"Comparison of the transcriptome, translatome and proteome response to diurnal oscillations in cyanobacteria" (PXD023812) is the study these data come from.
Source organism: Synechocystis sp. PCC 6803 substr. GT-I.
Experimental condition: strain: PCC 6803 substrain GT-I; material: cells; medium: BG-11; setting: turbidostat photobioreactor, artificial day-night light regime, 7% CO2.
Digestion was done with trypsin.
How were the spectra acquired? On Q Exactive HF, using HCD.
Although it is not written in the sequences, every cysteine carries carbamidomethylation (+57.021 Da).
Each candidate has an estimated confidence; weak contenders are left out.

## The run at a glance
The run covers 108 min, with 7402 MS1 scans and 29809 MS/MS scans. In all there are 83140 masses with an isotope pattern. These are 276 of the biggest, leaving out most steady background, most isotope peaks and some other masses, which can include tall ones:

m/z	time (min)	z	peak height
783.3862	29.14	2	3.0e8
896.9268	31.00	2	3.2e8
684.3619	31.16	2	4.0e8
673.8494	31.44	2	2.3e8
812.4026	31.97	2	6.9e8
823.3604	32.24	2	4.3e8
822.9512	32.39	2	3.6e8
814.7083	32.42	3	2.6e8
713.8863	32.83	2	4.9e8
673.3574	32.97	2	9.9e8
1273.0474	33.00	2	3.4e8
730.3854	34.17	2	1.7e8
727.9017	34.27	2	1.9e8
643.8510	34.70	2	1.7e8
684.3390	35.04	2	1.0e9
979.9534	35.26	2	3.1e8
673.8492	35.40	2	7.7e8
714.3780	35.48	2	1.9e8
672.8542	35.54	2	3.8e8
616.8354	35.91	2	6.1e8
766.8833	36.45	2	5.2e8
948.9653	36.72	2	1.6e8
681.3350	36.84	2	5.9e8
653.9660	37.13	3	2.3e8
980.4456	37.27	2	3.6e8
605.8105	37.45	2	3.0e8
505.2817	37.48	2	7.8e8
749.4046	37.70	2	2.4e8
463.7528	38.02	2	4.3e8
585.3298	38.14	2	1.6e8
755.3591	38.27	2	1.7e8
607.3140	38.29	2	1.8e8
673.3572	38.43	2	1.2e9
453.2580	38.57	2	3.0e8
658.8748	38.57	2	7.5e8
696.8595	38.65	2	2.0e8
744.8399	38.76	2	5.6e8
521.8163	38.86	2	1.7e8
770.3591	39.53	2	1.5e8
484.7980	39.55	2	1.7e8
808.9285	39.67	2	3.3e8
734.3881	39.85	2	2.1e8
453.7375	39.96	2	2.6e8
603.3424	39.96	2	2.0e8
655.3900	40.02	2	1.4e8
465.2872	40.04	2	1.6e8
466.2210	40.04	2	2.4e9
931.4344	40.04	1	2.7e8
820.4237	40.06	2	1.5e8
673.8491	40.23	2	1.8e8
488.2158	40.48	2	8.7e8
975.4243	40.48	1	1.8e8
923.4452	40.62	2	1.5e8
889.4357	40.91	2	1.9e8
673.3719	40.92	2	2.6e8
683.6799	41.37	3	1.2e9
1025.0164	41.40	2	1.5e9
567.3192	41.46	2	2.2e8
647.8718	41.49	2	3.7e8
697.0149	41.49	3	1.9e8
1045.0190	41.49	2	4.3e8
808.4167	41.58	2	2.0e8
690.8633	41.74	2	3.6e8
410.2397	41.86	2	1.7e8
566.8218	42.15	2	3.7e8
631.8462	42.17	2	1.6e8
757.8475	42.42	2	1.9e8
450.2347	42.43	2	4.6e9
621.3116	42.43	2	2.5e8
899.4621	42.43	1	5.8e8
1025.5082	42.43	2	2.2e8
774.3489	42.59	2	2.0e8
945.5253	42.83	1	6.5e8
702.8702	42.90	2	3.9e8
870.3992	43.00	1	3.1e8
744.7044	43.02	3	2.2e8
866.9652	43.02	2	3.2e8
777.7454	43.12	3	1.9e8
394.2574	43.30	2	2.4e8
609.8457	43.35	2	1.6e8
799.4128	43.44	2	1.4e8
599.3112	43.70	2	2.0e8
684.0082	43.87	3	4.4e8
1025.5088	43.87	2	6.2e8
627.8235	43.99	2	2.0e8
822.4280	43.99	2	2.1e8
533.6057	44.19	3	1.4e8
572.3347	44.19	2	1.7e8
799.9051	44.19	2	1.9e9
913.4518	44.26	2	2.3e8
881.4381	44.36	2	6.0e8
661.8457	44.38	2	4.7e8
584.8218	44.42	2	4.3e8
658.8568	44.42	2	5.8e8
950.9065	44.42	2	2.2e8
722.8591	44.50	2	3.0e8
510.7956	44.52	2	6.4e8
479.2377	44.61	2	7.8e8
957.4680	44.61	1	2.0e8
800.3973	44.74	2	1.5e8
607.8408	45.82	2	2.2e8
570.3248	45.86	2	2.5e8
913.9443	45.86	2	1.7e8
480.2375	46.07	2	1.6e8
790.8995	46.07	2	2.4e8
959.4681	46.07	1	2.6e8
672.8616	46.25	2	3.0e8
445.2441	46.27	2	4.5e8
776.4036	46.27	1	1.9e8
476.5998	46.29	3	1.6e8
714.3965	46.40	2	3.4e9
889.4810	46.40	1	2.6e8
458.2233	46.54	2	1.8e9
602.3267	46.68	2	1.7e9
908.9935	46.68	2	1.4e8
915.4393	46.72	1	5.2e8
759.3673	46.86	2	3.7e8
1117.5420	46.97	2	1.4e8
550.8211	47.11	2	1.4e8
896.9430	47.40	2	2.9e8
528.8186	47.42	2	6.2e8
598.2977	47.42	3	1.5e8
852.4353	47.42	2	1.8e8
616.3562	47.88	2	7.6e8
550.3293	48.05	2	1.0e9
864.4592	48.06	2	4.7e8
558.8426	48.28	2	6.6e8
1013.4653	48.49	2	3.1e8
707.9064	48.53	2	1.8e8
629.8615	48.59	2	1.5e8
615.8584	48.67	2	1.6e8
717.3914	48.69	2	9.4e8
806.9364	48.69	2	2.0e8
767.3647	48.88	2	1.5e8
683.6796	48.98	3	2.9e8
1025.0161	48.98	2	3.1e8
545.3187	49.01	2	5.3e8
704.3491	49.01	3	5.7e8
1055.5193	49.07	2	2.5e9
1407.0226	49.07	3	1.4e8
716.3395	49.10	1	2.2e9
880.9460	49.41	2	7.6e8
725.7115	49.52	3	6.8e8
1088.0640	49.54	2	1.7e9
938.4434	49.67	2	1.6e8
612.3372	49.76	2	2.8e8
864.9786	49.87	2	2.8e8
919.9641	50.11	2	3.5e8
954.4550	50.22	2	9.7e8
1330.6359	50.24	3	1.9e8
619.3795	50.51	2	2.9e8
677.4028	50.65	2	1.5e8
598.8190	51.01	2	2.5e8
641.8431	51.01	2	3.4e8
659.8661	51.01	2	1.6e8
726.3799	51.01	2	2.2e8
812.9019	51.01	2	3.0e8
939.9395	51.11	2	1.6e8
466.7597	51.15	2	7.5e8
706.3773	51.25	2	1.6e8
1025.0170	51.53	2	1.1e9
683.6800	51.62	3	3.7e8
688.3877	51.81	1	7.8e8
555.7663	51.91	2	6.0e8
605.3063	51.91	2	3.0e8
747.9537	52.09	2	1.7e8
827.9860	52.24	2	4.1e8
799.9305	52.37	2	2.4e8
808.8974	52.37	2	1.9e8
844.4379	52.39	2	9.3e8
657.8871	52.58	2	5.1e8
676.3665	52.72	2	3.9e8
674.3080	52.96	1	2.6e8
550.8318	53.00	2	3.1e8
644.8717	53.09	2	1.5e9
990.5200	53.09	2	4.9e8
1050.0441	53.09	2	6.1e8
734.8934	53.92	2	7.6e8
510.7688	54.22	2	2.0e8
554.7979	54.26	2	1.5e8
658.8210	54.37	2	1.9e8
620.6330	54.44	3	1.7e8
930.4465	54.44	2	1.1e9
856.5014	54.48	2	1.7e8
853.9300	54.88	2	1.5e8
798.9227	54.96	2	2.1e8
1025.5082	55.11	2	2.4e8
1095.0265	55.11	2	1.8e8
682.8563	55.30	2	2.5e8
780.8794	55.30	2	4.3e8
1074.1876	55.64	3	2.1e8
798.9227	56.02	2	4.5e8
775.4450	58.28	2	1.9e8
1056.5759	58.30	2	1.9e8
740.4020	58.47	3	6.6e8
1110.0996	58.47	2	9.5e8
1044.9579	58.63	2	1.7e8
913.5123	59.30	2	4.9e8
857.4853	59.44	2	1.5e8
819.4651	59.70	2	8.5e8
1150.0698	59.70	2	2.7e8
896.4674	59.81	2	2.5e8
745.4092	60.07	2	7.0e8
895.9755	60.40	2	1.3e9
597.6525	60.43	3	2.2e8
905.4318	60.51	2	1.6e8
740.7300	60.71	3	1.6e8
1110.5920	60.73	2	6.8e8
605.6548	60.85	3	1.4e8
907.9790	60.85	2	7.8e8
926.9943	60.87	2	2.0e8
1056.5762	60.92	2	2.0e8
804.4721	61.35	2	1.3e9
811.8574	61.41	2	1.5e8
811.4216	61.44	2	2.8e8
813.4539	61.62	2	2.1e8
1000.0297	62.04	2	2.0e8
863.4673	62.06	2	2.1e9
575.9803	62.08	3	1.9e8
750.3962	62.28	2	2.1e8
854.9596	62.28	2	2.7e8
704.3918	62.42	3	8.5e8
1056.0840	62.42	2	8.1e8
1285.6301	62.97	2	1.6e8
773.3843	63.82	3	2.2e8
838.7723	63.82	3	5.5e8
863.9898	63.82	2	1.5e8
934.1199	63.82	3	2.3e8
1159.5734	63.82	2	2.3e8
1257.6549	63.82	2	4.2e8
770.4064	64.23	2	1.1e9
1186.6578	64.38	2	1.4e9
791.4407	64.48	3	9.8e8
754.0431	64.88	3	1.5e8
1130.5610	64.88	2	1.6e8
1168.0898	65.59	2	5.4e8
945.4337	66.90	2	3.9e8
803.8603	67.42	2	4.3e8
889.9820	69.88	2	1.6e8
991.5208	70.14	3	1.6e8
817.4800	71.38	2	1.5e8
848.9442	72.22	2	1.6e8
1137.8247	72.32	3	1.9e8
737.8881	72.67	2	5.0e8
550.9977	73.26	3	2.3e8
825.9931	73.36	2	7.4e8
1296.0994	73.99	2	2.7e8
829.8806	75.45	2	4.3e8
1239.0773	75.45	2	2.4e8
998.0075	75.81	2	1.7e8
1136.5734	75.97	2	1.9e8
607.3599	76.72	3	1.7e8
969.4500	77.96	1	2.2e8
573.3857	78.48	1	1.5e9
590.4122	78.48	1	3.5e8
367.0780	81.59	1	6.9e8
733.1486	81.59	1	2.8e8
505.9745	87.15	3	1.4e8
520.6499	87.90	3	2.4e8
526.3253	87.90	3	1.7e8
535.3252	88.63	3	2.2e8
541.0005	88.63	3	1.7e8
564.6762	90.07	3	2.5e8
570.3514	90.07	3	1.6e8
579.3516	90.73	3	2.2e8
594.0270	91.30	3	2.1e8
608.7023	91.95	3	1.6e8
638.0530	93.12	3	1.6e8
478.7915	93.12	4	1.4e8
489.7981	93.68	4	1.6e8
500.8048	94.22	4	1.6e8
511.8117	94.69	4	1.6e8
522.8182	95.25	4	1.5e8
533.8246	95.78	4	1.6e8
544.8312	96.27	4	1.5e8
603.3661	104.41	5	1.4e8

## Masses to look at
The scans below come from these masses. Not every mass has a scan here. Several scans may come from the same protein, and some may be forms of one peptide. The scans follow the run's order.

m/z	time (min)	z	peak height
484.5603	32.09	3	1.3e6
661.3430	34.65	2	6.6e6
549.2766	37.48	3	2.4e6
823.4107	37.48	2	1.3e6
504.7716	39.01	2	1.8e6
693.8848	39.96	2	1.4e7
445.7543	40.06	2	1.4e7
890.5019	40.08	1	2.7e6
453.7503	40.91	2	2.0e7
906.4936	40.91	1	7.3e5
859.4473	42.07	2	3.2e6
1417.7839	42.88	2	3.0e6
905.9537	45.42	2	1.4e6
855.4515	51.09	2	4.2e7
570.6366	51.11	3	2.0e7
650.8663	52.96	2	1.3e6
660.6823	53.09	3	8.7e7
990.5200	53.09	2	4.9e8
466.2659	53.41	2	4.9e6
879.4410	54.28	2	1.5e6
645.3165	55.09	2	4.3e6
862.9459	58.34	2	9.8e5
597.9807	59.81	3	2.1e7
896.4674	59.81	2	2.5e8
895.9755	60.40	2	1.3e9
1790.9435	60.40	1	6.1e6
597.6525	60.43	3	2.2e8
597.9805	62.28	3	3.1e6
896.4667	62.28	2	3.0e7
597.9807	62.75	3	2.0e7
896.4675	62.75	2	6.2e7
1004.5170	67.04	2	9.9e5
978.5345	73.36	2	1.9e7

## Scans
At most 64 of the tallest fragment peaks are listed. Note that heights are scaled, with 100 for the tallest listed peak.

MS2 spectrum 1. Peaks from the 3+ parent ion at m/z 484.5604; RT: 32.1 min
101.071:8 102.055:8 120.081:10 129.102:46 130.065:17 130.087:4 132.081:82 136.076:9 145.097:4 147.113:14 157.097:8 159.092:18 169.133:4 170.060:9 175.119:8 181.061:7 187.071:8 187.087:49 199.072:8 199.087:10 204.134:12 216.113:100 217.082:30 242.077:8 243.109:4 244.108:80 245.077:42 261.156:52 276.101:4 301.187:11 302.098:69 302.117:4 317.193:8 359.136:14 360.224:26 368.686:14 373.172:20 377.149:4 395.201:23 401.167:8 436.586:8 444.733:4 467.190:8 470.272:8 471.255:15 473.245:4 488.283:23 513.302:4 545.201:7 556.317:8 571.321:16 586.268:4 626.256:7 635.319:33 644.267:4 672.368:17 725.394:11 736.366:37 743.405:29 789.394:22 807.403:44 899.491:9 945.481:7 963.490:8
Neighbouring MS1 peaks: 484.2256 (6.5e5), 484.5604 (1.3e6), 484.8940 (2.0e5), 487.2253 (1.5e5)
Annotated peaks: {"a2": 216.113, "b2": 244.108, "int(DEG)": 302.098, "y3": 261.156, "y1-H2O": 129.102, "y8": 807.403, "int(DE)": 245.077, "y7": 736.366, "y6": 635.319, "int(DE-CO)": 217.082, "y8-CH4SO": 743.405, "y4": 360.224, "y5": 488.283, "y8-H2O^2": 395.201, "y8-H2O": 789.394, "imm. W": 159.092, "y7-CH4SO": 672.368, "y6-CH4SO": 571.321, "y5-NH3": 471.255, "y1": 147.113, "b3": 359.136, "y7^2": 368.686, "y2": 204.134, "y10-CH4SO": 899.491, "int(GV)": 157.097, "int(DEGV)": 401.167, "imm. E": 102.055, "int(EG)": 187.071, "imm. Q": 101.071, "y10": 963.490, "b5": 545.201, "y10-H2O": 945.481, "b6-H2O": 626.256, "y10-H2O^2": 473.245, "b6": 644.267, "int(M(ox)Q)": 276.101, "y1-NH3": 130.087, "int(TM(ox)Q)": 377.149, "y9-H2O^2": 444.733}
Peptide: GWDEGVATM(ox)QVGGK as its M+1 isotope 99%
Protein: Peptidyl-prolyl cis-trans isomerase (ytfC, P73037)

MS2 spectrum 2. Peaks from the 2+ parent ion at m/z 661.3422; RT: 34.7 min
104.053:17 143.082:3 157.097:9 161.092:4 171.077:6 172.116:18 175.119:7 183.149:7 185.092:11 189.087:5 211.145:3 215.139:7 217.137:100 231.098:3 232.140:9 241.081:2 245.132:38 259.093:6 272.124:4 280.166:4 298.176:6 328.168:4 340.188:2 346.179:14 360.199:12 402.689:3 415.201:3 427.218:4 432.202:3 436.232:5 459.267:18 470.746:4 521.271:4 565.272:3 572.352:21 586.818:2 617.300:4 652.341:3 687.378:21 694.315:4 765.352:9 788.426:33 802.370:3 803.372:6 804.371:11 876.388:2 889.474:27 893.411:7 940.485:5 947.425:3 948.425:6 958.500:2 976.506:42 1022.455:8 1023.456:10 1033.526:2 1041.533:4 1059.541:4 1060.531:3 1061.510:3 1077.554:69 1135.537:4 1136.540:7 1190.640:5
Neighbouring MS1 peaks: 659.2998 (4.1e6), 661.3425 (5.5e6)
Annotated peaks: {"a2": 217.137, "y10": 1077.554, "y9": 976.506, "b2": 245.132, "y7": 788.426, "y8": 889.474, "y6": 687.378, "y5": 572.352, "y4": 459.267, "imm. M": 104.053, "b3": 346.179, "y3": 360.199, "y2": 232.140, "int(LT)": 215.139, "y1": 175.119, "int(TS-H2O)": 171.077, "y11": 1190.640, "int(TS)": 189.087, "y8-H2O^2": 436.232, "y10-H2O": 1059.541, "b6-H2O": 617.300, "int(TS-CO)": 161.092, "b3-H2O": 328.168, "b4-H2O": 415.201, "y10-NH3": 1060.531, "prec-H2O^2": 652.341, "y11-H2O^2": 586.818, "y9-H2O": 958.500}
Peptide: MLTSTTDIVQGR 99%
Protein: UPF0145 protein sll118 (sll1118, P73346)

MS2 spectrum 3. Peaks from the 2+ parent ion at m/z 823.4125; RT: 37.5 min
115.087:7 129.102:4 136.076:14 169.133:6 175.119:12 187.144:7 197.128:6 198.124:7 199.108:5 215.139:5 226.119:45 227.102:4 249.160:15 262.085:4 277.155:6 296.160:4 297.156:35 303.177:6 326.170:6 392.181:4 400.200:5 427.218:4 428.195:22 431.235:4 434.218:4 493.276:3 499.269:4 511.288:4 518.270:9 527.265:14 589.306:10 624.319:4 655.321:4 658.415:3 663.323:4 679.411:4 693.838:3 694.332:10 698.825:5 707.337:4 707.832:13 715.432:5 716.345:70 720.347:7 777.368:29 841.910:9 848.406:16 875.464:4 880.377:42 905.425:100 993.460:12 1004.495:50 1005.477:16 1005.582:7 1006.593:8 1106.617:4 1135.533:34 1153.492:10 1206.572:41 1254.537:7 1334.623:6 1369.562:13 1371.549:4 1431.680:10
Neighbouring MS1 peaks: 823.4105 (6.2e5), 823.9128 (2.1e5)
Annotated peaks: {"y9": 905.425, "y14^2": 716.345, "y10": 1004.495, "int(PQ)": 226.119, "y12": 1206.572, "int(PQA)": 297.156, "y11": 1135.533, "y7": 777.368, "int(PQAM)": 428.195, "y8": 848.406, "int(PQAMV)": 527.265, "y14-NH3^2": 707.832, "y1": 175.119, "y14": 1431.680, "y5": 589.306, "y4": 518.270, "a2": 187.144, "y6": 720.347, "int(PQ-CO)": 198.124, "y2": 303.177, "b2-H2O": 197.128, "y13": 1334.623, "int(TP)": 199.108, "b2": 215.139, "y14-H2O^2": 707.337, "b5": 511.288, "b6-H2O": 624.319, "y3": 431.235, "b5-H2O": 493.276}
Peptide: LTPQAMVGAGMASQQR 99%
Protein: Slr1503 protein (slr1503, P73939)

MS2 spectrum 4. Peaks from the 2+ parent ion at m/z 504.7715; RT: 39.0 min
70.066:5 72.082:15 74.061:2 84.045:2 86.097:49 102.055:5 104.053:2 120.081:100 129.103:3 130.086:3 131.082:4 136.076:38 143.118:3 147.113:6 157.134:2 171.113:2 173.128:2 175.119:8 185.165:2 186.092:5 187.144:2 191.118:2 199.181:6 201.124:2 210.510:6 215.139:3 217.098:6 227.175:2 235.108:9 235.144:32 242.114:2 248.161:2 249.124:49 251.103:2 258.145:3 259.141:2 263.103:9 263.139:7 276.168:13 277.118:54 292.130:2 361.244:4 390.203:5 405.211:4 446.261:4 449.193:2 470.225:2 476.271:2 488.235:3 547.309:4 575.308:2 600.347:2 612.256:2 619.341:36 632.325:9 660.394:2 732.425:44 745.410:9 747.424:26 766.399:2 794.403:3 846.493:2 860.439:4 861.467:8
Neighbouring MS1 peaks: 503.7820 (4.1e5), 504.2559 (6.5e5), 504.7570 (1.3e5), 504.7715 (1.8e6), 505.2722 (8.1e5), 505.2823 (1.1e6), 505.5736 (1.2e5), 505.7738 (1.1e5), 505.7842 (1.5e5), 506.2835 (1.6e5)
Annotated peaks: {"imm. F": 120.081, "b2": 277.118, "imm. L/I": 86.097, "a2": 249.124, "y6": 732.425, "y5": 619.341, "y2": 276.168, "y7": 861.467, "y1": 175.119, "int(IL-CO)": 199.181, "b3": 390.203, "imm. E": 102.055, "y3": 405.211, "int(LT)": 215.139, "int(IL)": 227.175, "imm. E-H2O": 84.045, "imm. T": 74.061, "y2-NH3": 259.141, "int(LT-CO)": 187.144}
Peptide: FEILTETR 99%
Protein: Membrane-associated protein slr1513 (slr1513, P73954)
Apparently also in the isolation window: YVSLADTIK, 2+, precursor 505.28. Ions: y1 147.113, b2 263.139, y3 361.244, y4 476.271, y5 547.309, y6 660.394, y7 747.424, y8 846.493

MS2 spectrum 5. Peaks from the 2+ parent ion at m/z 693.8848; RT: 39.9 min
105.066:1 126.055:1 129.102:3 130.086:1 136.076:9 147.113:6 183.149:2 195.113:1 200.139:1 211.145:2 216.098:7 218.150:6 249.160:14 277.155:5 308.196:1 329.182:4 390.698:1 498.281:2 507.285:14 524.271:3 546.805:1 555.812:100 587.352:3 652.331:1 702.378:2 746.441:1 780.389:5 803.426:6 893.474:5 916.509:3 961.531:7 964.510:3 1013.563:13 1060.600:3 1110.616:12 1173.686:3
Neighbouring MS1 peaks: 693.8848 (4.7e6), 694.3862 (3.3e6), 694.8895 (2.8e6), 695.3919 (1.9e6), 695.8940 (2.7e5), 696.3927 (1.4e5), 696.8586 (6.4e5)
Annotated peaks: {"y10^2": 555.812, "y9^2": 507.285, "a2": 249.160, "y9": 1013.563, "y10": 1110.616, "imm. Y": 136.076, "y2": 218.150, "y7": 803.426, "y1": 147.113, "b2": 277.155, "y5": 587.352, "int(PPLTD)": 524.271, "y8": 916.509, "y1-H2O": 129.102, "int(LP-CO)": 183.149, "int(LP)": 211.145, "y9-H2O^2": 498.281, "y6": 702.378, "y1-NH3": 130.086, "int(LPP)": 308.196, "y10-H2O^2": 546.805, "int(PPLTDQ)": 652.331, "int(PP)": 195.113, "y2-H2O": 200.139}
Peptide: YLPPLTDQQIAK 99%
Protein: Ribulose bisphosphate carboxylase small subunit (cbbS, P54206)

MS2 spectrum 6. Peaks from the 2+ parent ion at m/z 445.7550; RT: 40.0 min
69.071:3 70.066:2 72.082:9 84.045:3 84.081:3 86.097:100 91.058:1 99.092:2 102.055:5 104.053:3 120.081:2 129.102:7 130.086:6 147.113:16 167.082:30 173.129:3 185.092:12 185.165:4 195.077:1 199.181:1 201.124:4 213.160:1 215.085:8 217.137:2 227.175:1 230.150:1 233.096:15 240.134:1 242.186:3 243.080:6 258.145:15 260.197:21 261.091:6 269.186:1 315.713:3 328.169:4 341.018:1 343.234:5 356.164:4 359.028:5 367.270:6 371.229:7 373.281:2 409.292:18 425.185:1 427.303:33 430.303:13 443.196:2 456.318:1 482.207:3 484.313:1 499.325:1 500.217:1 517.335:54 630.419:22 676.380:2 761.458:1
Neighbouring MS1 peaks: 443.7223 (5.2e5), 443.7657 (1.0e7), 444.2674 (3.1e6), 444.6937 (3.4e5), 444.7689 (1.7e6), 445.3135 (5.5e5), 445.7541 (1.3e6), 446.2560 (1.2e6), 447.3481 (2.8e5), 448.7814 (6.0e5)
Annotated peaks: {"imm. L/I": 86.097, "y5": 517.335, "y6": 630.419, "y2": 260.197, "y1": 147.113, "a2": 233.096, "int(ISG)": 258.145, "y4": 430.303, "int(ISGI)": 371.229, "y1-H2O": 129.102, "b2-H2O": 243.080, "y1-NH3": 130.086, "b2": 261.091, "a1": 102.055, "int(IS)": 201.124, "b3-H2O": 356.164, "y6^2": 315.713, "imm. E-H2O": 84.045, "imm. K-NH3": 84.081, "int(IS-CO)": 173.129, "y2-H2O": 242.186, "imm. M": 104.053, "b4-H2O": 443.196, "y3": 373.281, "int(ISG-H2O)": 240.134, "int(IL)": 227.175, "y5-H2O": 499.325, "int(IL-CO)": 199.181, "b5-H2O": 500.217, "y7": 761.458}
Peptide: EMISGILK 99%
Protein: CheY subfamily (slr1042, P73006)

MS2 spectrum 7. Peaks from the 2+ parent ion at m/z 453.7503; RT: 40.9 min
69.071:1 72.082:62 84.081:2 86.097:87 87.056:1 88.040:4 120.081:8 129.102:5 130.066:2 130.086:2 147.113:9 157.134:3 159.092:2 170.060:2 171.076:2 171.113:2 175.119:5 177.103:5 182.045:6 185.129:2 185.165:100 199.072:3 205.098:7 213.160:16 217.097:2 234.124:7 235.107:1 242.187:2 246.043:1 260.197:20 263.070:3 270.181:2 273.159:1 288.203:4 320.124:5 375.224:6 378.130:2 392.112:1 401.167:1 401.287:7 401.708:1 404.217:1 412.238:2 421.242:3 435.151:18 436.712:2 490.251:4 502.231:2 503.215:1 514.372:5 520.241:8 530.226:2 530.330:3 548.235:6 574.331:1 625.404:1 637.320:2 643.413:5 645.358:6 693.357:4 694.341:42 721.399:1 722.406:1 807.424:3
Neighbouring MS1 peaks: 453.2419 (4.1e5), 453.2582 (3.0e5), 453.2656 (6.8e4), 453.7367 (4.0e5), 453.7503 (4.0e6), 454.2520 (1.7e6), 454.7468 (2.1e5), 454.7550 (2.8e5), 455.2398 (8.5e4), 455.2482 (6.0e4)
Annotated peaks: {"a2": 185.165, "imm. L/I": 86.097, "imm. V": 72.082, "y6": 694.341, "y2": 260.197, "int(GFDN(deam))": 435.151, "b2": 213.160, "y1": 147.113, "imm. F": 120.081, "int(GF)": 205.098, "y3": 375.224, "y1-H2O": 129.102, "int(GF-CO)": 177.103, "int(GFD)": 320.124, "imm. D": 88.040, "y4": 490.251, "y7": 807.424, "int(FDN(deam))": 378.130, "y1-NH3": 130.086, "y5": 637.320, "imm. K-NH3": 84.081, "b3": 270.181, "a3": 242.187, "int(IG)": 171.113, "y7^2": 404.217}
Peptide: VIGFDN(deam)IK 99%
Protein: Ribulose bisphosphate carboxylase small subunit (cbbS, P54206)

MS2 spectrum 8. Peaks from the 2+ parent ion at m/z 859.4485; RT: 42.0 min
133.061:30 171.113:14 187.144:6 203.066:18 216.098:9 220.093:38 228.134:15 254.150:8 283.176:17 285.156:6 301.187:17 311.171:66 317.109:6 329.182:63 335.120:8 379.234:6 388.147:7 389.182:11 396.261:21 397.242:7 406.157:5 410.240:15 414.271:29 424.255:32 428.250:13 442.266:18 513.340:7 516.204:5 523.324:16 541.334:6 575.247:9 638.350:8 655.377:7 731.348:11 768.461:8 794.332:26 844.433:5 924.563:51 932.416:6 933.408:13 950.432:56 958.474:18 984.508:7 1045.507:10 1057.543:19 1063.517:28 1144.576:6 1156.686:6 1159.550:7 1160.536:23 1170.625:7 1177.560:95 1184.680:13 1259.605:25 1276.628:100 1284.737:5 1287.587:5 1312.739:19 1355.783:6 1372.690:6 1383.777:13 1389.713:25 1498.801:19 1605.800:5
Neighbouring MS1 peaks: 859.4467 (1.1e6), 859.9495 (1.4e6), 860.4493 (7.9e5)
Annotated peaks: nothing assigned
Peptide: unidentified

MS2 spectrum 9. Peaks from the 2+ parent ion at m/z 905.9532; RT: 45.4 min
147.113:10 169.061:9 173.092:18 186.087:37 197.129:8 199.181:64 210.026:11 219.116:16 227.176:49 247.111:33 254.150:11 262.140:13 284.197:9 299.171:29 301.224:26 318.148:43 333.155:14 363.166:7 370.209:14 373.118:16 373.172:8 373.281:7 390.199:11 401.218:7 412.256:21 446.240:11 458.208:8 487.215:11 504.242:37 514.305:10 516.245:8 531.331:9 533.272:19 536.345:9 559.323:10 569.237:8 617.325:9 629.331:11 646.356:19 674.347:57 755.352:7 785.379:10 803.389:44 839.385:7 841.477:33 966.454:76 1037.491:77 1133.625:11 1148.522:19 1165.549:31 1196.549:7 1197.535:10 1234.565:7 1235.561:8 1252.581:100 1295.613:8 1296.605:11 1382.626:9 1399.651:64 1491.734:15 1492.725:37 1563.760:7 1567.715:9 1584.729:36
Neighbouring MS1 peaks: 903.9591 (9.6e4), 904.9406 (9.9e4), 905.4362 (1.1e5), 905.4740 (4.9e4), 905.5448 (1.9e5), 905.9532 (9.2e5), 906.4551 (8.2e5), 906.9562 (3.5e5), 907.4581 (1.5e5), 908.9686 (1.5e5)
Annotated peaks: {"y11": 1252.581, "y9": 1037.491, "y8": 966.454, "a2": 199.181, "y12": 1399.651, "y6": 674.347, "b2": 227.176, "y7": 803.389, "y4": 504.242, "int(GQ)": 186.087, "y14": 1584.729, "y10": 1165.549, "int(LGQ)": 299.171, "b4": 412.256, "b6": 646.356, "y10-NH3": 1148.522, "int(GQF)": 333.155, "y2": 262.140, "b6-NH3": 629.331, "y4-NH3": 487.215, "int(LGQF)": 446.240, "y3": 390.199, "y7-H2O": 785.379, "b5": 559.323, "y1": 147.113, "b3": 284.197, "y5": 617.325, "a5": 531.331, "y14-NH3": 1567.715, "y12-NH3": 1382.626, "y11-NH3": 1235.561, "y3-NH3": 373.172, "y13-H2O^2": 755.352, "y11-H2O": 1234.565, "int(QFS)": 363.166}
Peptide: LLGQFSQAYEGLNQDK 99%
Protein: Slr1503 protein (slr1503, P73939)

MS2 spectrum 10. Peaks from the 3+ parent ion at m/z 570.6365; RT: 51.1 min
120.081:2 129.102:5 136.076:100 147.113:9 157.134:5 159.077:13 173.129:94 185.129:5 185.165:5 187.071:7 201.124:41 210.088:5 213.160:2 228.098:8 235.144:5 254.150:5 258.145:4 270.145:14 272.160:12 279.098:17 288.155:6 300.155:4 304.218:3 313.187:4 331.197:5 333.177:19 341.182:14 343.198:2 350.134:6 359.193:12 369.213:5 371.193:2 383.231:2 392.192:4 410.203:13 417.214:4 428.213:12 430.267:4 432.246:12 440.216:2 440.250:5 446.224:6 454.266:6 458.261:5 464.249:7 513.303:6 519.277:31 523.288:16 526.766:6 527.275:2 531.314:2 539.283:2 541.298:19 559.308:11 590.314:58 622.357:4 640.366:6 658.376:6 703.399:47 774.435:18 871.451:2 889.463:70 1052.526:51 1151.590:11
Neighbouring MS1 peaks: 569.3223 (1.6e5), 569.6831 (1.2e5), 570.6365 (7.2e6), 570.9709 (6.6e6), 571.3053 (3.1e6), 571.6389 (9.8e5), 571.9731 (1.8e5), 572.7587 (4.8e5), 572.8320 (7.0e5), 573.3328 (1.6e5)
Annotated peaks: {"imm. Y": 136.076, "a2": 173.129, "y9": 889.463, "y6": 590.314, "y10": 1052.526, "y7": 703.399, "b2": 201.124, "y5": 519.277, "b6-H2O": 541.298, "y3": 333.177, "y8": 774.435, "int(YN(deam))": 279.098, "b4-H2O": 341.182, "int(SSI-H2O)": 270.145, "int(AS)": 159.077, "b4": 359.193, "b3": 272.160, "y4": 432.246, "b5-H2O": 428.213, "y11": 1151.590, "b6": 559.308, "y1": 147.113, "int(N(deam)A)": 187.071, "b5": 446.224, "b7-H2O": 640.366, "y10^2": 526.766, "int(SSI)": 288.155, "int(YN(deam)A)": 350.134, "b7": 658.376, "b3-H2O": 254.150, "int(IV-CO)": 185.165, "y1-H2O": 129.102, "int(LA-CO)": 157.134, "int(LA)": 185.129, "a4": 331.197, "int(N(deam)AL)": 300.155, "y2-H2O": 258.145, "a6": 531.314, "y7-H2O^2": 343.198, "int(N(deam)ALA)": 371.193, "y9-H2O": 871.451, "int(IV)": 213.160}
Peptide: SLASSIVYN(deam)ALASVGEK 99%
Protein: Small ribosomal subunit protein uS7 (rpsG, P74229)

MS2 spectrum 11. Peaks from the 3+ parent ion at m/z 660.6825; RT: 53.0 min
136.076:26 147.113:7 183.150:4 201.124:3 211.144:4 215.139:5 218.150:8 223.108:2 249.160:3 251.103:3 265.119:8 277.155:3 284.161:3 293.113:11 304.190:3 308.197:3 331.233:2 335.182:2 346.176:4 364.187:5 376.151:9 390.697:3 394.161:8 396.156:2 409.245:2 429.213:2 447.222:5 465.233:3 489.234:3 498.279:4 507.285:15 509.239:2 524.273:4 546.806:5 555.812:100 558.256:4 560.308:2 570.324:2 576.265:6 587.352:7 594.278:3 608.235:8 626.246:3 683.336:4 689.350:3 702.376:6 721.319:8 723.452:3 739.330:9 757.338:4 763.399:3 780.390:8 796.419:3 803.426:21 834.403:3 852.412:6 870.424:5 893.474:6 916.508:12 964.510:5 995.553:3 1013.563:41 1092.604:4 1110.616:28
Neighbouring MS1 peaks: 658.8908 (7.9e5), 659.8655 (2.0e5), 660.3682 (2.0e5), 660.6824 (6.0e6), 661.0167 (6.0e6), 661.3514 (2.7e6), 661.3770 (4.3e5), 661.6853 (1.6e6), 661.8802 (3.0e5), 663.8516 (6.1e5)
Compared with scan 5, this peptide measures about 593.27 Da heavier. The peaks in common include scan 5's y5, y6, y7, y8, y9, y9^2, y10 and y10^2. Moved by the same mass: that scan's b2 to 870.424 (b7 here).
Annotated peaks: {"y10^2": 555.812, "y9": 1013.563, "y10": 1110.616, "imm. Y": 136.076, "y7": 803.426, "y9^2": 507.285, "y8": 916.508, "b2": 293.113, "b3-H2O": 376.151, "b6-H2O": 739.330, "y2": 218.150, "a2": 265.119, "b3": 394.161, "y1": 147.113, "y5": 587.352, "b7-H2O": 852.412, "b5-H2O": 576.265, "y6": 702.376, "int(TL)": 215.139, "int(LSY)": 364.187, "b7": 870.424, "y10-H2O^2": 546.806, "int(PPLTD)": 524.273, "y10-H2O": 1092.604, "int(LSY-H2O)": 346.176, "int(LP-CO)": 183.150, "b6": 757.338, "int(LP)": 211.144, "y9-H2O^2": 498.279, "int(PLTDQQ)": 683.336, "int(LPP)": 308.197, "int(SY)": 251.103, "b4-H2O": 489.234, "b5": 594.278, "y2-NH3": 201.124, "int(YL)": 277.155, "y9-H2O": 995.553, "int(YL-CO)": 249.160, "int(TLSY)": 465.233, "y5-NH3": 570.324, "int(PPLT)": 409.245, "y3": 331.233, "int(SY-CO)": 223.108}
Peptide: YETLSYLPPLTDQQIAK 99%
Protein: Ribulose bisphosphate carboxylase small subunit (cbbS, P54206)

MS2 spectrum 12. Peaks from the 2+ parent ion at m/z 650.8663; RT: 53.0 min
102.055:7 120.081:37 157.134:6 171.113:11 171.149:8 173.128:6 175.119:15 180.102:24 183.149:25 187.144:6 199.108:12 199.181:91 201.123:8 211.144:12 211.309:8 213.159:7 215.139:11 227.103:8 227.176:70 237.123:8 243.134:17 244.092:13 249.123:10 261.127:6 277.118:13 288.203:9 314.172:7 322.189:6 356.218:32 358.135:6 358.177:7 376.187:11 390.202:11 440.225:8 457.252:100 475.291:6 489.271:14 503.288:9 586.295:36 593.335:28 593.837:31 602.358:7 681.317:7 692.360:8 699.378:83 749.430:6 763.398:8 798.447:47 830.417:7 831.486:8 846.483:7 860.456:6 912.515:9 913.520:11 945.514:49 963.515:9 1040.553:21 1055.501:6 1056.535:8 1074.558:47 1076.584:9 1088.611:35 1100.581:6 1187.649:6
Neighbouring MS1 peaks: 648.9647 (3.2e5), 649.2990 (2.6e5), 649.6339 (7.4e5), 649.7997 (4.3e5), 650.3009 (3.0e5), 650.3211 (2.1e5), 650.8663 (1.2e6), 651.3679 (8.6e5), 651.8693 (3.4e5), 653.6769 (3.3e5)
Annotated peaks: {"y4": 457.252, "a2": 199.181, "y6": 699.378, "b2": 227.176, "y8": 945.514, "y9": 1074.558, "y7": 798.447, "imm. F": 120.081, "y5": 586.295, "b3": 356.218, "int(LE)": 243.134, "y1": 175.119, "int(LEFV)": 489.271, "int(EF)": 277.118, "int(EP-CO)": 199.108, "int(EFV)": 376.187, "int(LE-CO)": 215.139, "int(LEF)": 390.202, "int(EF-CO)": 249.123, "b4": 503.288, "y4-NH3": 440.225, "int(EP)": 227.103, "b5": 602.358, "int(VL)": 213.159, "imm. E": 102.055, "int(EFV-H2O)": 358.177, "y10": 1187.649, "a4": 475.291}
Peptide: LLEFVLEPGQR 99%
Protein: S-adenosylmethionine:tRNA ribosyltransferase-isomerase (queA, Q55850)

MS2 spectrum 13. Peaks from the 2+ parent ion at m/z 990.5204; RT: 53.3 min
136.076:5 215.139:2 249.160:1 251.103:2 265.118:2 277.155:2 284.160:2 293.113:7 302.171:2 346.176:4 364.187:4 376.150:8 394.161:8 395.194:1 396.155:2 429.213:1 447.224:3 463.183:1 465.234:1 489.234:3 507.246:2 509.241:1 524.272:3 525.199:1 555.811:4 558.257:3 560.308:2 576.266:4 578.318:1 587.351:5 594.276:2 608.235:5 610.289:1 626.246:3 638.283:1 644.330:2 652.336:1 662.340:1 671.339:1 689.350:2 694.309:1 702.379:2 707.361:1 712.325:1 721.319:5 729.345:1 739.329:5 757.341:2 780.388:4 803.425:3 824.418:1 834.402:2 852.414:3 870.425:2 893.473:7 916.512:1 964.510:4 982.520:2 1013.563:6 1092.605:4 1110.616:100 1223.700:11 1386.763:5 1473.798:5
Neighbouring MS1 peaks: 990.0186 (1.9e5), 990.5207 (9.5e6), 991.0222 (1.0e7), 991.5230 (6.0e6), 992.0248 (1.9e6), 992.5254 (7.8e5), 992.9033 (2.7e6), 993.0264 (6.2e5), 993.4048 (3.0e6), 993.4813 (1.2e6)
The same neutral mass as scan 11, at another charge and at about the same time. Shared peaks include that scan's b7, y5, y6, y7, y8, y9, y10 and y10^2.
Annotated peaks: {"y10": 1110.616, "y11": 1223.700, "b3-H2O": 376.150, "b3": 394.161, "b2": 293.113, "y9": 1013.563, "b6-H2O": 739.329, "y13": 1473.798, "y12": 1386.763, "imm. Y": 136.076, "y5": 587.351, "y10-H2O": 1092.605, "b5-H2O": 576.266, "int(LSY-H2O)": 346.176, "y10^2": 555.811, "int(LSY)": 364.187, "b4-H2O": 489.234, "b7-H2O": 852.414, "int(PPLTD)": 524.272, "y7": 803.425, "b6": 757.341, "a2": 265.118, "b5": 594.276, "y6": 702.379, "int(SY)": 251.103, "int(TL)": 215.139, "int(TLS)": 302.171, "int(YL)": 277.155, "b7": 870.425, "b4": 507.246, "int(TLS-H2O)": 284.160, "a6": 729.345, "y8": 916.512, "int(YL-CO)": 249.160, "int(TLSY)": 465.234}
Peptide: YETLSYLPPLTDQQIAK 99%
Protein: Ribulose bisphosphate carboxylase small subunit (cbbS, P54206)

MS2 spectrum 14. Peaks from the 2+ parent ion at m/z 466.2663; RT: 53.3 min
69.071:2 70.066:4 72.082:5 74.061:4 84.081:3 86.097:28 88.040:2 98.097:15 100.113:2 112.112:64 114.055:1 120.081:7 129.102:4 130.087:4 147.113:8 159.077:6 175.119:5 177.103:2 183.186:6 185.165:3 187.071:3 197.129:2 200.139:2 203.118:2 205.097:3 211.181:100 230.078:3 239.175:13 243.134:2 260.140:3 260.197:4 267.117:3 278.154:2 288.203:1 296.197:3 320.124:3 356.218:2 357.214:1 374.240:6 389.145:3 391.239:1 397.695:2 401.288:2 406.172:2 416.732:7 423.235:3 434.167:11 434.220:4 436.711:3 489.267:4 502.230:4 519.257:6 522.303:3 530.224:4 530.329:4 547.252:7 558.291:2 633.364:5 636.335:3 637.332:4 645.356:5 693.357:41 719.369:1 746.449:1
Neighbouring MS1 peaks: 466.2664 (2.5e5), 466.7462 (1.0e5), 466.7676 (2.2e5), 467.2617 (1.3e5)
Annotated peaks: {"a2": 211.181, "y6": 693.357, "imm. L/I": 86.097, "a1": 98.097, "b2": 239.175, "int(GFDN)": 434.167, "y1": 147.113, "imm. F": 120.081, "y3": 374.240, "imm. V": 72.082, "y2": 260.197, "y4": 489.267, "y1-H2O": 129.102, "y1-NH3": 130.087, "int(GF)": 205.097, "y5": 636.335, "b3": 296.197, "int(GFD)": 320.124, "imm. K-NH3": 84.081, "int(DN)": 230.078, "imm. D": 88.040, "int(GF-CO)": 177.103, "b5": 558.291, "y3-NH3": 357.214}
Peptide: (+26)-VIGFDNIK 75%
Protein: Ribulose bisphosphate carboxylase small subunit (cbbS, P54206), if the peptide is right

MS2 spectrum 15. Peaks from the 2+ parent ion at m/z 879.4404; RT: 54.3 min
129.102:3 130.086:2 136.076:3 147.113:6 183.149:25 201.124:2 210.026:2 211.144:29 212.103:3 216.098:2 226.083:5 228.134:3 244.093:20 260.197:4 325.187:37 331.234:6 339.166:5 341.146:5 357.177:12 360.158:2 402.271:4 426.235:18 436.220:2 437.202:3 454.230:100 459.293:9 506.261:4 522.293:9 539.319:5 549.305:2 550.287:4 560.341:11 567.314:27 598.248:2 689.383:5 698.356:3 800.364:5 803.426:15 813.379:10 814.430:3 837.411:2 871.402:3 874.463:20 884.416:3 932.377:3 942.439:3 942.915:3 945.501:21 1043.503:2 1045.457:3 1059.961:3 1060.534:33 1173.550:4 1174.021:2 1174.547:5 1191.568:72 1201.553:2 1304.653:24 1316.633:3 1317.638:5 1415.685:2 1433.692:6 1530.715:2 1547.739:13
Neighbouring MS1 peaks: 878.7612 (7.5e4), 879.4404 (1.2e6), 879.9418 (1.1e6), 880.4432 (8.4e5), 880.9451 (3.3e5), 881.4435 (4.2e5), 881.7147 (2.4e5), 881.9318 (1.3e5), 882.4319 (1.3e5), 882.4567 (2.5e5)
Annotated peaks: {"b4": 454.230, "y12": 1191.568, "b3": 325.187, "y11": 1060.534, "b2": 211.144, "b5": 567.314, "a2": 183.149, "y13": 1304.653, "y10": 945.501, "int(NE)": 244.093, "y9": 874.463, "a4": 426.235, "y8": 803.426, "y15": 1547.739, "int(NEI)": 357.177, "y6": 560.341, "b7": 813.379, "y5": 459.293, "y3": 331.234, "y1": 147.113, "y14": 1433.692, "a5": 539.319, "int(NE-H2O)": 226.083, "y7": 689.383, "y12-NH3": 1174.547, "int(NEI-H2O)": 339.166, "b5-NH3": 550.287, "y2": 260.197, "y12-H2O": 1173.550, "y4": 402.271, "b4-NH3": 437.202, "b8": 884.416, "y1-H2O": 129.102, "b6": 698.356, "int(IMD)": 360.158, "b4-H2O": 436.220, "y1-NH3": 130.086, "y11-NH3": 1043.503, "y15-NH3": 1530.715, "y14-H2O": 1415.685, "int(NE-CO)": 216.098, "b5-H2O": 549.305}
Peptide: (+26)-LANEIMDAANETGAAIK 65%
Protein: Small ribosomal subunit protein uS7 (rpsG, P74229), if the peptide is right

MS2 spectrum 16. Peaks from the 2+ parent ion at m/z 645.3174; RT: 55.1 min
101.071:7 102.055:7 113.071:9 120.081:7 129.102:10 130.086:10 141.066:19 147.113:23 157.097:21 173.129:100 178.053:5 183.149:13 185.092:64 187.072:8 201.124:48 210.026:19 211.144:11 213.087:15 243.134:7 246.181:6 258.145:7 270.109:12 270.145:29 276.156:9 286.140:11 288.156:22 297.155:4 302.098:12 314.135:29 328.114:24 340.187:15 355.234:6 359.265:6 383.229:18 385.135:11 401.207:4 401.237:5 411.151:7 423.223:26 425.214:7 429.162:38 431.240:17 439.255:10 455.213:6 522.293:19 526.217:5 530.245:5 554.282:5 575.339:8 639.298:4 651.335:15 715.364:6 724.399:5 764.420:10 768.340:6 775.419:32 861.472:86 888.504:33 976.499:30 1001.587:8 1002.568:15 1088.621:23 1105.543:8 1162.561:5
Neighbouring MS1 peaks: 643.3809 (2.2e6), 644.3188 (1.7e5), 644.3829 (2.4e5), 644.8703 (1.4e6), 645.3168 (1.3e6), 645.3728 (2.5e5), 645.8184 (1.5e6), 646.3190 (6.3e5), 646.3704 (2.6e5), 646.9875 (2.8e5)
Annotated peaks: {"y7": 861.472, "b2": 185.092, "b4": 429.162, "y8": 976.499, "b3": 314.135, "y3": 423.223, "y1": 147.113, "a2": 157.097, "y4": 522.293, "y7^2": 431.240, "int(PLE)": 340.187, "int(DP)": 213.087, "y5": 651.335, "int(PL-CO)": 183.149, "int(GED)": 302.098, "int(PL)": 211.144, "a3": 286.140, "int(PLEV)": 439.255, "y1-H2O": 129.102, "y6": 764.420, "y1-NH3": 130.086, "y2": 276.156, "y9": 1105.543, "int(GE)": 187.072, "imm. F": 120.081, "b4-H2O": 411.151, "y2-H2O": 258.145, "int(LE)": 243.134, "imm. E": 102.055, "int(PLEVFE)": 715.364, "b7": 768.340, "int(EDPL)": 455.213, "y10": 1162.561, "b5": 526.217, "b6": 639.298}
Peptide: (+26)-TGEDPLEVFEK 85%
Protein: Small ribosomal subunit protein uS7 (rpsG, P74229)

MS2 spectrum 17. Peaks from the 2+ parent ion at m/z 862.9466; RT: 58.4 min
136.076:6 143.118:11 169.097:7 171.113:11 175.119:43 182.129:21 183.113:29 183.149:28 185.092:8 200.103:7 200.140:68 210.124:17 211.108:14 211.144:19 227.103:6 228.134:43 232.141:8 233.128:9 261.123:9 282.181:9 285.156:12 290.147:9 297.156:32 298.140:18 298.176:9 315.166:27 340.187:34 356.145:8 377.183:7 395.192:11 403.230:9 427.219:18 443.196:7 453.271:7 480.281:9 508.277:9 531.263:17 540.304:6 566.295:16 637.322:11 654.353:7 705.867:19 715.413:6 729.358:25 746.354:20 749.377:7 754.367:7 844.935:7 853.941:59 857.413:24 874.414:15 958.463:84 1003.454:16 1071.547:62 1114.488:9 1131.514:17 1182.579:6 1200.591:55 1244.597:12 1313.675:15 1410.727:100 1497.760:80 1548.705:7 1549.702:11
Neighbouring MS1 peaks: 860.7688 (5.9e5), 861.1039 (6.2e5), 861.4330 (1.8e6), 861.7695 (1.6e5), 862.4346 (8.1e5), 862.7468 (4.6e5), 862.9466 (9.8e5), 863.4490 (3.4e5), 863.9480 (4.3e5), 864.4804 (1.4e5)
Annotated peaks: {"y11": 1410.727, "y7": 958.463, "y12": 1497.760, "a2": 200.140, "y8": 1071.547, "prec-H2O^2": 853.941, "y9": 1200.591, "b2": 228.134, "y1": 175.119, "int(PLE)": 340.187, "b3-H2O": 297.156, "int(PL-CO)": 183.149, "b3": 315.166, "y5": 729.358, "y6": 857.413, "int(PL)": 211.144, "y11^2": 705.867, "int(SPLE)": 427.219, "b3-NH3": 298.140, "b2-H2O": 210.124, "y4": 566.295, "y10": 1313.675, "b2-NH3": 211.108, "b6-NH3": 637.322, "b4-NH3": 395.192, "b5-NH3": 508.277, "int(SPL)": 298.176, "y3": 403.230, "y2": 290.147, "int(SP)": 185.092, "int(PLEI)": 453.271, "y12^2": 749.377, "b6": 654.353, "imm. Y": 136.076, "y9-H2O": 1182.579}
Peptide: QVSPLEITQYYLDR 99%
Protein: Putative amidase (sll0828, Q55424)
Apparently also in the isolation window: GLDPEELTGMAQVLQEQSQGNQGR, 3+, precursor 862.41. Ions: b2 171.113, y2 232.141, y5 531.263, y7 746.354, b7 754.367, y8 874.414, y9 1003.454, y10 1131.514, y11 1244.597

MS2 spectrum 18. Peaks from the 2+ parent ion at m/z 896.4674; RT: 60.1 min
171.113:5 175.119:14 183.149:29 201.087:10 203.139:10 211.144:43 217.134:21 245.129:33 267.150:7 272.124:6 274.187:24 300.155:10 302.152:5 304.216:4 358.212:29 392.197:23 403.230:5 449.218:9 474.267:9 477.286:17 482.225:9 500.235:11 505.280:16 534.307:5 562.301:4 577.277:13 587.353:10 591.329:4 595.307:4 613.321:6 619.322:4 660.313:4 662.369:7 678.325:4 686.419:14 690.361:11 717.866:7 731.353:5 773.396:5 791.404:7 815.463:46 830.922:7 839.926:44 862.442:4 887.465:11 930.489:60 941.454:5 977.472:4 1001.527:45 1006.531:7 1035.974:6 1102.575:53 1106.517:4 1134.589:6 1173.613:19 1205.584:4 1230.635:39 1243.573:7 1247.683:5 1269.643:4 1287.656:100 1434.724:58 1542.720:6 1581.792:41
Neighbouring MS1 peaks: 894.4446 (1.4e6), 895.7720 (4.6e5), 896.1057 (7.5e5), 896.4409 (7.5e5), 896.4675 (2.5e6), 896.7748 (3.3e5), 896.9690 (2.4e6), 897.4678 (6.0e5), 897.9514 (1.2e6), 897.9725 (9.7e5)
Annotated peaks: {"y13": 1287.656, "y8": 930.489, "y14": 1434.724, "y10": 1102.575, "y7": 815.463, "y9": 1001.527, "y16^2": 839.926, "b2": 211.144, "y15": 1581.792, "y12": 1230.635, "int(PF)": 245.129, "a2": 183.149, "b3": 358.212, "y2": 274.187, "int(PFF)": 392.197, "int(PF-CO)": 217.134, "y11": 1173.613, "a4": 477.286, "b4": 505.280, "y6": 686.419, "y1": 175.119, "int(PFFGGA)": 577.277, "prec-H2O^2": 887.465, "b7": 690.361, "int(AE)": 201.087, "y5": 587.353, "int(AEV)": 300.155, "int(PFFG)": 449.218, "y4": 474.267, "b8": 791.404, "y14^2": 717.866, "y16-H2O^2": 830.922, "a7": 662.369, "y3": 403.230, "a5": 534.307, "b8-H2O": 773.396, "y13-H2O": 1269.643, "b9": 862.442, "b11": 1106.517, "b10": 977.472, "b5": 562.301, "b6": 619.322, "b12": 1205.584, "a6": 591.329}
Peptide: LPFFGGATAN(deam)EVLAEVR 99%
Protein: Ribulose bisphosphate carboxylase small subunit (cbbS, P54206)

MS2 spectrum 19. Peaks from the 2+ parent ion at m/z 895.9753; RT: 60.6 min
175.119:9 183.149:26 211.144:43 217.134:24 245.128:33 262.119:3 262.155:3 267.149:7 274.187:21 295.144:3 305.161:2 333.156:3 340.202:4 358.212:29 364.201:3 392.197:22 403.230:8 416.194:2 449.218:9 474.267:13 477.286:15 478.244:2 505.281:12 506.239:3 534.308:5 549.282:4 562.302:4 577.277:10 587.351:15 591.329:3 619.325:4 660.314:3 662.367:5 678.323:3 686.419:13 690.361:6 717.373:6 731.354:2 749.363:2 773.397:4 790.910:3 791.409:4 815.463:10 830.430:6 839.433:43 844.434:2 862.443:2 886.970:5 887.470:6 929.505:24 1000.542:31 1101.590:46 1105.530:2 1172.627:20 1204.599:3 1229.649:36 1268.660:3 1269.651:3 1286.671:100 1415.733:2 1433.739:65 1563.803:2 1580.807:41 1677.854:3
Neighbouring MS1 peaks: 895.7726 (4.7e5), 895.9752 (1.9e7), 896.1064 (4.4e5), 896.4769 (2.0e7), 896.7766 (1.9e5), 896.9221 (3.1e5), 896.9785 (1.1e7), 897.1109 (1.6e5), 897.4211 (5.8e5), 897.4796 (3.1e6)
Compared with scan 18, this peptide measures about 0.98 Da lighter. Shared peaks include that scan's b9, y1, y2, y3, y4, y5, y6 and y7. Moved by the same mass: that scan's b11 to 1105.530, b12 to 1204.599, y8 to 929.505, y9 to 1000.542, y10 to 1101.590.
Annotated peaks: {"y13": 1286.671, "y14": 1433.739, "y10": 1101.590, "y16^2": 839.433, "b2": 211.144, "y15": 1580.807, "y12": 1229.649, "int(PF)": 245.128, "y9": 1000.542, "b3": 358.212, "a2": 183.149, "y8": 929.505, "int(PF-CO)": 217.134, "int(PFF)": 392.197, "y2": 274.187, "y11": 1172.627, "a4": 477.286, "y5": 587.351, "y4": 474.267, "y6": 686.419, "b4": 505.281, "int(PFFGGA)": 577.277, "y7": 815.463, "y1": 175.119, "int(PFFG)": 449.218, "y3": 403.230, "int(FF-CO)": 267.149, "y16-H2O^2": 830.430, "b7": 690.361, "prec-NH3^2": 887.470, "y14^2": 717.373, "a7": 662.367, "prec-H2O^2": 886.970, "a5": 534.308, "b5": 562.302, "b8": 791.409, "b8-H2O": 773.397, "b3-H2O": 340.202, "b6": 619.325, "y13-NH3": 1269.651, "int(PFFGG)": 506.239, "b12": 1204.599, "int(FF)": 295.144, "y16": 1677.854, "a6": 591.329, "int(FGGA)": 333.156, "int(FGG)": 262.119, "y13-H2O": 1268.660, "y15^2": 790.910, "b11": 1105.530, "y14-H2O": 1415.733, "b9": 862.443, "b9-H2O": 844.434}
Peptide: LPFFGGATANEVLAEVR 99%
Protein: Ribulose bisphosphate carboxylase small subunit (cbbS, P54206)

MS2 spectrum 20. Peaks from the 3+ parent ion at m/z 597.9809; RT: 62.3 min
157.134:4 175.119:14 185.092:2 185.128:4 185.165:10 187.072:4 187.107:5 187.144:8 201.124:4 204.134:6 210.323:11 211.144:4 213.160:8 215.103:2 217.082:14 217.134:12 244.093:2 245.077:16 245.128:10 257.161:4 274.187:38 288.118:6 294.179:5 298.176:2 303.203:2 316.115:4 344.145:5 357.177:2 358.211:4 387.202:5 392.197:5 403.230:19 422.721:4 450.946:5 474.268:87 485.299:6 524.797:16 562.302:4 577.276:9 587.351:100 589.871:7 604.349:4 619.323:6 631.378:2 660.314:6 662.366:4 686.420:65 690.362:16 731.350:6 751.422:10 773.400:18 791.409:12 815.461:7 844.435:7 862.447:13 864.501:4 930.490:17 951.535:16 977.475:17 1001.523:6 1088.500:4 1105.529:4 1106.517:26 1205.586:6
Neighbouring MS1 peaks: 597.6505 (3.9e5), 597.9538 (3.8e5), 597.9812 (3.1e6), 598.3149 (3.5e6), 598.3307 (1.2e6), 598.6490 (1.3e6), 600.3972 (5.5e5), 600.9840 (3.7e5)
The same neutral mass as scan 18, at another charge, but 2 min later. The peaks in common include that scan's y2, y3, y4, y5, y6, y7, y8 and y9.
Annotated peaks: {"y5": 587.351, "y4": 474.268, "y6": 686.420, "y2": 274.187, "b11": 1106.517, "y3": 403.230, "b8-H2O": 773.400, "y8": 930.490, "b10": 977.475, "int(N(deam)E)": 245.077, "b7": 690.362, "y1": 175.119, "int(N(deam)E-CO)": 217.082, "b9": 862.447, "int(PF-CO)": 217.134, "b8": 791.409, "int(PF)": 245.128, "int(VL-CO)": 185.165, "int(PFFGGA)": 577.276, "int(VL)": 213.160, "b9-H2O": 844.435, "y7": 815.461, "int(TAN(deam))": 288.118, "y9": 1001.523, "b6": 619.323, "b12": 1205.586, "y5^2": 294.179, "int(N(deam)EV)": 344.145, "int(PFF)": 392.197, "b11-H2O": 1088.500, "b5": 562.302, "y2-NH3": 257.161, "int(LA-CO)": 157.134, "b3": 358.211, "int(AN(deam))": 187.072, "int(LA)": 185.128, "a7": 662.366, "b2": 211.144, "int(AN(deam)E)": 316.115}
Peptide: LPFFGGATAN(deam)EVLAEVR 98%
Protein: Ribulose bisphosphate carboxylase small subunit (cbbS, P54206)

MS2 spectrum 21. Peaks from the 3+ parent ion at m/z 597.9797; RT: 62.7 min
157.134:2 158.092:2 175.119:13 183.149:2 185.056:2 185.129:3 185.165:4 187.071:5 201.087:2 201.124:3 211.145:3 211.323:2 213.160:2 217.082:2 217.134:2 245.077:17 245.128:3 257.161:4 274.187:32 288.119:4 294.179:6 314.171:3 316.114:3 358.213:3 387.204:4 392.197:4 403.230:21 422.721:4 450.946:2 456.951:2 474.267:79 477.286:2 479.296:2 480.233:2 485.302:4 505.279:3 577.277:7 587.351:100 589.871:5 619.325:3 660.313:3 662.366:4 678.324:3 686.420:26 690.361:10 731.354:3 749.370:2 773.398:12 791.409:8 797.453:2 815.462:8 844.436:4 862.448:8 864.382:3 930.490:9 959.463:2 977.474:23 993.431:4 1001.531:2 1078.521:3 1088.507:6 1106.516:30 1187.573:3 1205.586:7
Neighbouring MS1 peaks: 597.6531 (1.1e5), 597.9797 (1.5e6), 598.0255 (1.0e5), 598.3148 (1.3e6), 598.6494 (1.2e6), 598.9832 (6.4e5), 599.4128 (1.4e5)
Same neutral mass as scan 18, at another charge, but 3 min later. Recurring here: scan 18's y2, y3, y4, y5, y6, y7, y8 and y9.
Annotated peaks: {"y5": 587.351, "y4": 474.267, "y2": 274.187, "b11": 1106.516, "y6": 686.420, "b10": 977.474, "y3": 403.230, "int(N(deam)E)": 245.077, "y1": 175.119, "b8-H2O": 773.398, "b7": 690.361, "y8": 930.490, "y7": 815.462, "b8": 791.409, "b9": 862.448, "int(PFFGGA)": 577.277, "b12": 1205.586, "y5^2": 294.179, "b11-H2O": 1088.507, "int(AN(deam))": 187.071, "y2-NH3": 257.161, "int(VL-CO)": 185.165, "b9-H2O": 844.436, "a7": 662.366, "int(PFF)": 392.197, "int(TAN(deam))": 288.119, "b4": 505.279, "int(PF)": 245.128, "int(LA)": 185.129, "b6": 619.325, "int(LAE)": 314.171, "int(AN(deam)E)": 316.114, "b12-H2O": 1187.573, "b2": 211.145, "a11": 1078.521, "b3": 358.213, "y1-NH3": 158.092, "int(LA-CO)": 157.134, "b10-H2O": 959.463, "int(VL)": 213.160, "int(N(deam)E-CO)": 217.082, "y7-H2O": 797.453, "a2": 183.149, "int(PF-CO)": 217.134, "int(AE)": 201.087, "y9": 1001.531, "a4": 477.286}
Peptide: LPFFGGATAN(deam)EVLAEVR 99%
Protein: Ribulose bisphosphate carboxylase small subunit (cbbS, P54206)

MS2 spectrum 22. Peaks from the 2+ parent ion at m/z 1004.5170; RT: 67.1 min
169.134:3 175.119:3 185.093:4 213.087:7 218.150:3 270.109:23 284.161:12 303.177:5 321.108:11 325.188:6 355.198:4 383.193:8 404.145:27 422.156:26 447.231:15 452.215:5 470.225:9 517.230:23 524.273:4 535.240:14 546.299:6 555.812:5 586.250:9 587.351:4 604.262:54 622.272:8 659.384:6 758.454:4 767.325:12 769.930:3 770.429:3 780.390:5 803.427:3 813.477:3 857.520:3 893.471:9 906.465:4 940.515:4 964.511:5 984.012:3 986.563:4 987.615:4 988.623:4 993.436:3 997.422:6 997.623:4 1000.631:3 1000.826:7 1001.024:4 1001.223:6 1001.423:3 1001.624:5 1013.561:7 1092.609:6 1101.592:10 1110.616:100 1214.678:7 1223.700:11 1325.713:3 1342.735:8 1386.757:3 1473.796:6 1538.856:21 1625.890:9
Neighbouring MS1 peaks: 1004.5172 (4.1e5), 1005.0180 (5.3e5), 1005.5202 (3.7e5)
Relative to scan 13, this peptide measures about 27.99 Da heavier. Recurring here: scan 13's y5, y7, y9, y10, y10^2, y11, y12 and y13. Moved by the same mass: that scan's b2 to 321.108, b3 to 422.156, b4 to 535.240, b5 to 622.272.
Annotated peaks: {"y10": 1110.616, "b5-H2O": 604.262, "b3-H2O": 404.145, "b3": 422.156, "b4-H2O": 517.230, "b4": 535.240, "b6-H2O": 767.325, "b2": 321.108, "y11": 1223.700, "b5": 622.272, "y9": 1013.561, "y13": 1473.796, "y10-H2O": 1092.609, "y10^2": 555.812, "y5": 587.351, "int(PPLTD)": 524.273, "y12": 1386.757, "y2": 218.150, "y7": 803.427}
Peptide: (fo)-YETLSYLPPLTDQQIAK 90%
Protein: Ribulose bisphosphate carboxylase small subunit (cbbS, P54206)

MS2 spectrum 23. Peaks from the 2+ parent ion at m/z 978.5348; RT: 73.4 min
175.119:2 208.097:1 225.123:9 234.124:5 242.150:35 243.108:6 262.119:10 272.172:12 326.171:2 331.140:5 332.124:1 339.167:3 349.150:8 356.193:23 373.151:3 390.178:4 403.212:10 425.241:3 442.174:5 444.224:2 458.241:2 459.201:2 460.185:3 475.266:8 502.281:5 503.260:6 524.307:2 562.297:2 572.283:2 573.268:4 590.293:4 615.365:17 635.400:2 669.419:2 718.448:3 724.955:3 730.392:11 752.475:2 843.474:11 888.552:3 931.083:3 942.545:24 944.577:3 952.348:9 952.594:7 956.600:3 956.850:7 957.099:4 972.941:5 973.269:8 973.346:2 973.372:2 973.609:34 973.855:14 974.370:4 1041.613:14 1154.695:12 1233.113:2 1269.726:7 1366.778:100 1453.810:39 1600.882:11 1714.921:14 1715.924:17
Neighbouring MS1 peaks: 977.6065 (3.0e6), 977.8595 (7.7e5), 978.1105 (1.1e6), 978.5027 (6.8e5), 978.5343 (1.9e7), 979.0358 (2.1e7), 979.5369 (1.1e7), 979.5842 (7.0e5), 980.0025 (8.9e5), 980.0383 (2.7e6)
Annotated peaks: {"y12": 1366.778, "y13": 1453.810, "b2": 242.150, "y8": 942.545, "b3": 356.193, "y5": 615.365, "y15 13C": 1715.924, "y9": 1041.613, "y15": 1714.921, "y10": 1154.695, "y2": 272.172, "y7": 843.474, "y14": 1600.882, "y6": 730.392, "int(NF)": 262.119, "y3": 403.212, "b2-NH3": 225.123, "a4": 475.266, "int(NFS)": 349.150, "y11": 1269.726, "b4": 503.260, "int(QN)": 243.108, "int(NF-CO)": 234.124, "y4": 502.281, "int(NFS-H2O)": 331.140, "b5": 590.293, "int(QNF)": 390.178, "b5-NH3": 573.268, "b3-NH3": 339.167, "int(PDLV)": 425.241, "b5-H2O": 572.283, "int(PDL)": 326.171, "int(PDLVV)": 524.307, "y1": 175.119, "a5": 562.297}
Peptide: LQNFSPDLVVLDIVMPR 99%
Protein: CheY subfamily (slr1042, P73006)

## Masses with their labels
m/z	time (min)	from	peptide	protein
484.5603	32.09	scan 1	GWDEGVATM(ox)QVGGK as its M+1 isotope	ytfC
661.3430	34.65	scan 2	MLTSTTDIVQGR	sll1118
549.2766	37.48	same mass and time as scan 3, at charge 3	LTPQAMVGAGMASQQR	Slr1503 protein (P73939)
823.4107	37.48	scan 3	LTPQAMVGAGMASQQR	Slr1503 protein (P73939)
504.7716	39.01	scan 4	FEILTETR	slr1513
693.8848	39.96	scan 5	YLPPLTDQQIAK	cbbS
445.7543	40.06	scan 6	EMISGILK	CheY subfamily (P73006)
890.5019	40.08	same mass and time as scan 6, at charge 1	EMISGILK	CheY subfamily (P73006)
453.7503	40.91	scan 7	VIGFDN(deam)IK	cbbS
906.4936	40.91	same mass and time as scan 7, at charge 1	VIGFDN(deam)IK	cbbS
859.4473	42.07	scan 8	unlabelled	-
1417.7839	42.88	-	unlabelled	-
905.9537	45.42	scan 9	LLGQFSQAYEGLNQDK	Slr1503 protein (P73939)
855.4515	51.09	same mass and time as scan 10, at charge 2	SLASSIVYN(deam)ALASVGEK	rpsG
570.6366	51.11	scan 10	SLASSIVYN(deam)ALASVGEK	rpsG
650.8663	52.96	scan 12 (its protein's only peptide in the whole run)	LLEFVLEPGQR	queA (rests on one peptide)
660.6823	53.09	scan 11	YETLSYLPPLTDQQIAK	cbbS
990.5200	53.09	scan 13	YETLSYLPPLTDQQIAK	cbbS
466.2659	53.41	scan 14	(+26)-VIGFDNIK (uncertain)	cbbS, if the peptide is right
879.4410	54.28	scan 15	(+26)-LANEIMDAANETGAAIK (uncertain)	rpsG, if the peptide is right
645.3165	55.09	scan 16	(+26)-TGEDPLEVFEK	rpsG
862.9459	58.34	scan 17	QVSPLEITQYYLDR	sll0828
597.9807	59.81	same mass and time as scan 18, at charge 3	LPFFGGATAN(deam)EVLAEVR	cbbS
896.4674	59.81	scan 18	LPFFGGATAN(deam)EVLAEVR	cbbS
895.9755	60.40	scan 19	LPFFGGATANEVLAEVR	cbbS
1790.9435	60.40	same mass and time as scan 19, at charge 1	LPFFGGATANEVLAEVR	cbbS
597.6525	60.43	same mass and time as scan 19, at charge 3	LPFFGGATANEVLAEVR	cbbS
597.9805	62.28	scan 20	LPFFGGATAN(deam)EVLAEVR	cbbS
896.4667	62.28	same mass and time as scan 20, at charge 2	LPFFGGATAN(deam)EVLAEVR	cbbS
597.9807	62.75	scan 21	LPFFGGATAN(deam)EVLAEVR	cbbS
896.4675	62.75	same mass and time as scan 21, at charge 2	LPFFGGATAN(deam)EVLAEVR	cbbS
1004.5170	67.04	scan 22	(fo)-YETLSYLPPLTDQQIAK	cbbS
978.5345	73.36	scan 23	LQNFSPDLVVLDIVMPR	CheY subfamily (P73006)

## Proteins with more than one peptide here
- Scans 3 and 9: 2 peptides of Slr1503 protein (slr1503, P73939). These scans cover residues 72-87 and 101-116 of its 330 residues.
- Scans 5, 7, 11, 13, 18, 19, 20, 21 and 22: 4 peptides of Ribulose bisphosphate carboxylase small subunit (cbbS, P54206). These scans cover residues 10-26, 58-74 and 87-94 of its 113 residues. Scan 14 may belong here too.
- Scans 6 and 23: 2 peptides of CheY subfamily (slr1042, P73006). These scans cover residues 41-48 and 67-83 of its 147 residues.
- Scans 10 and 16: 2 peptides of Small ribosomal subunit protein uS7 (rpsG, P74229). These scans cover residues 37-64 of its 156 residues. Scan 15 may belong here too.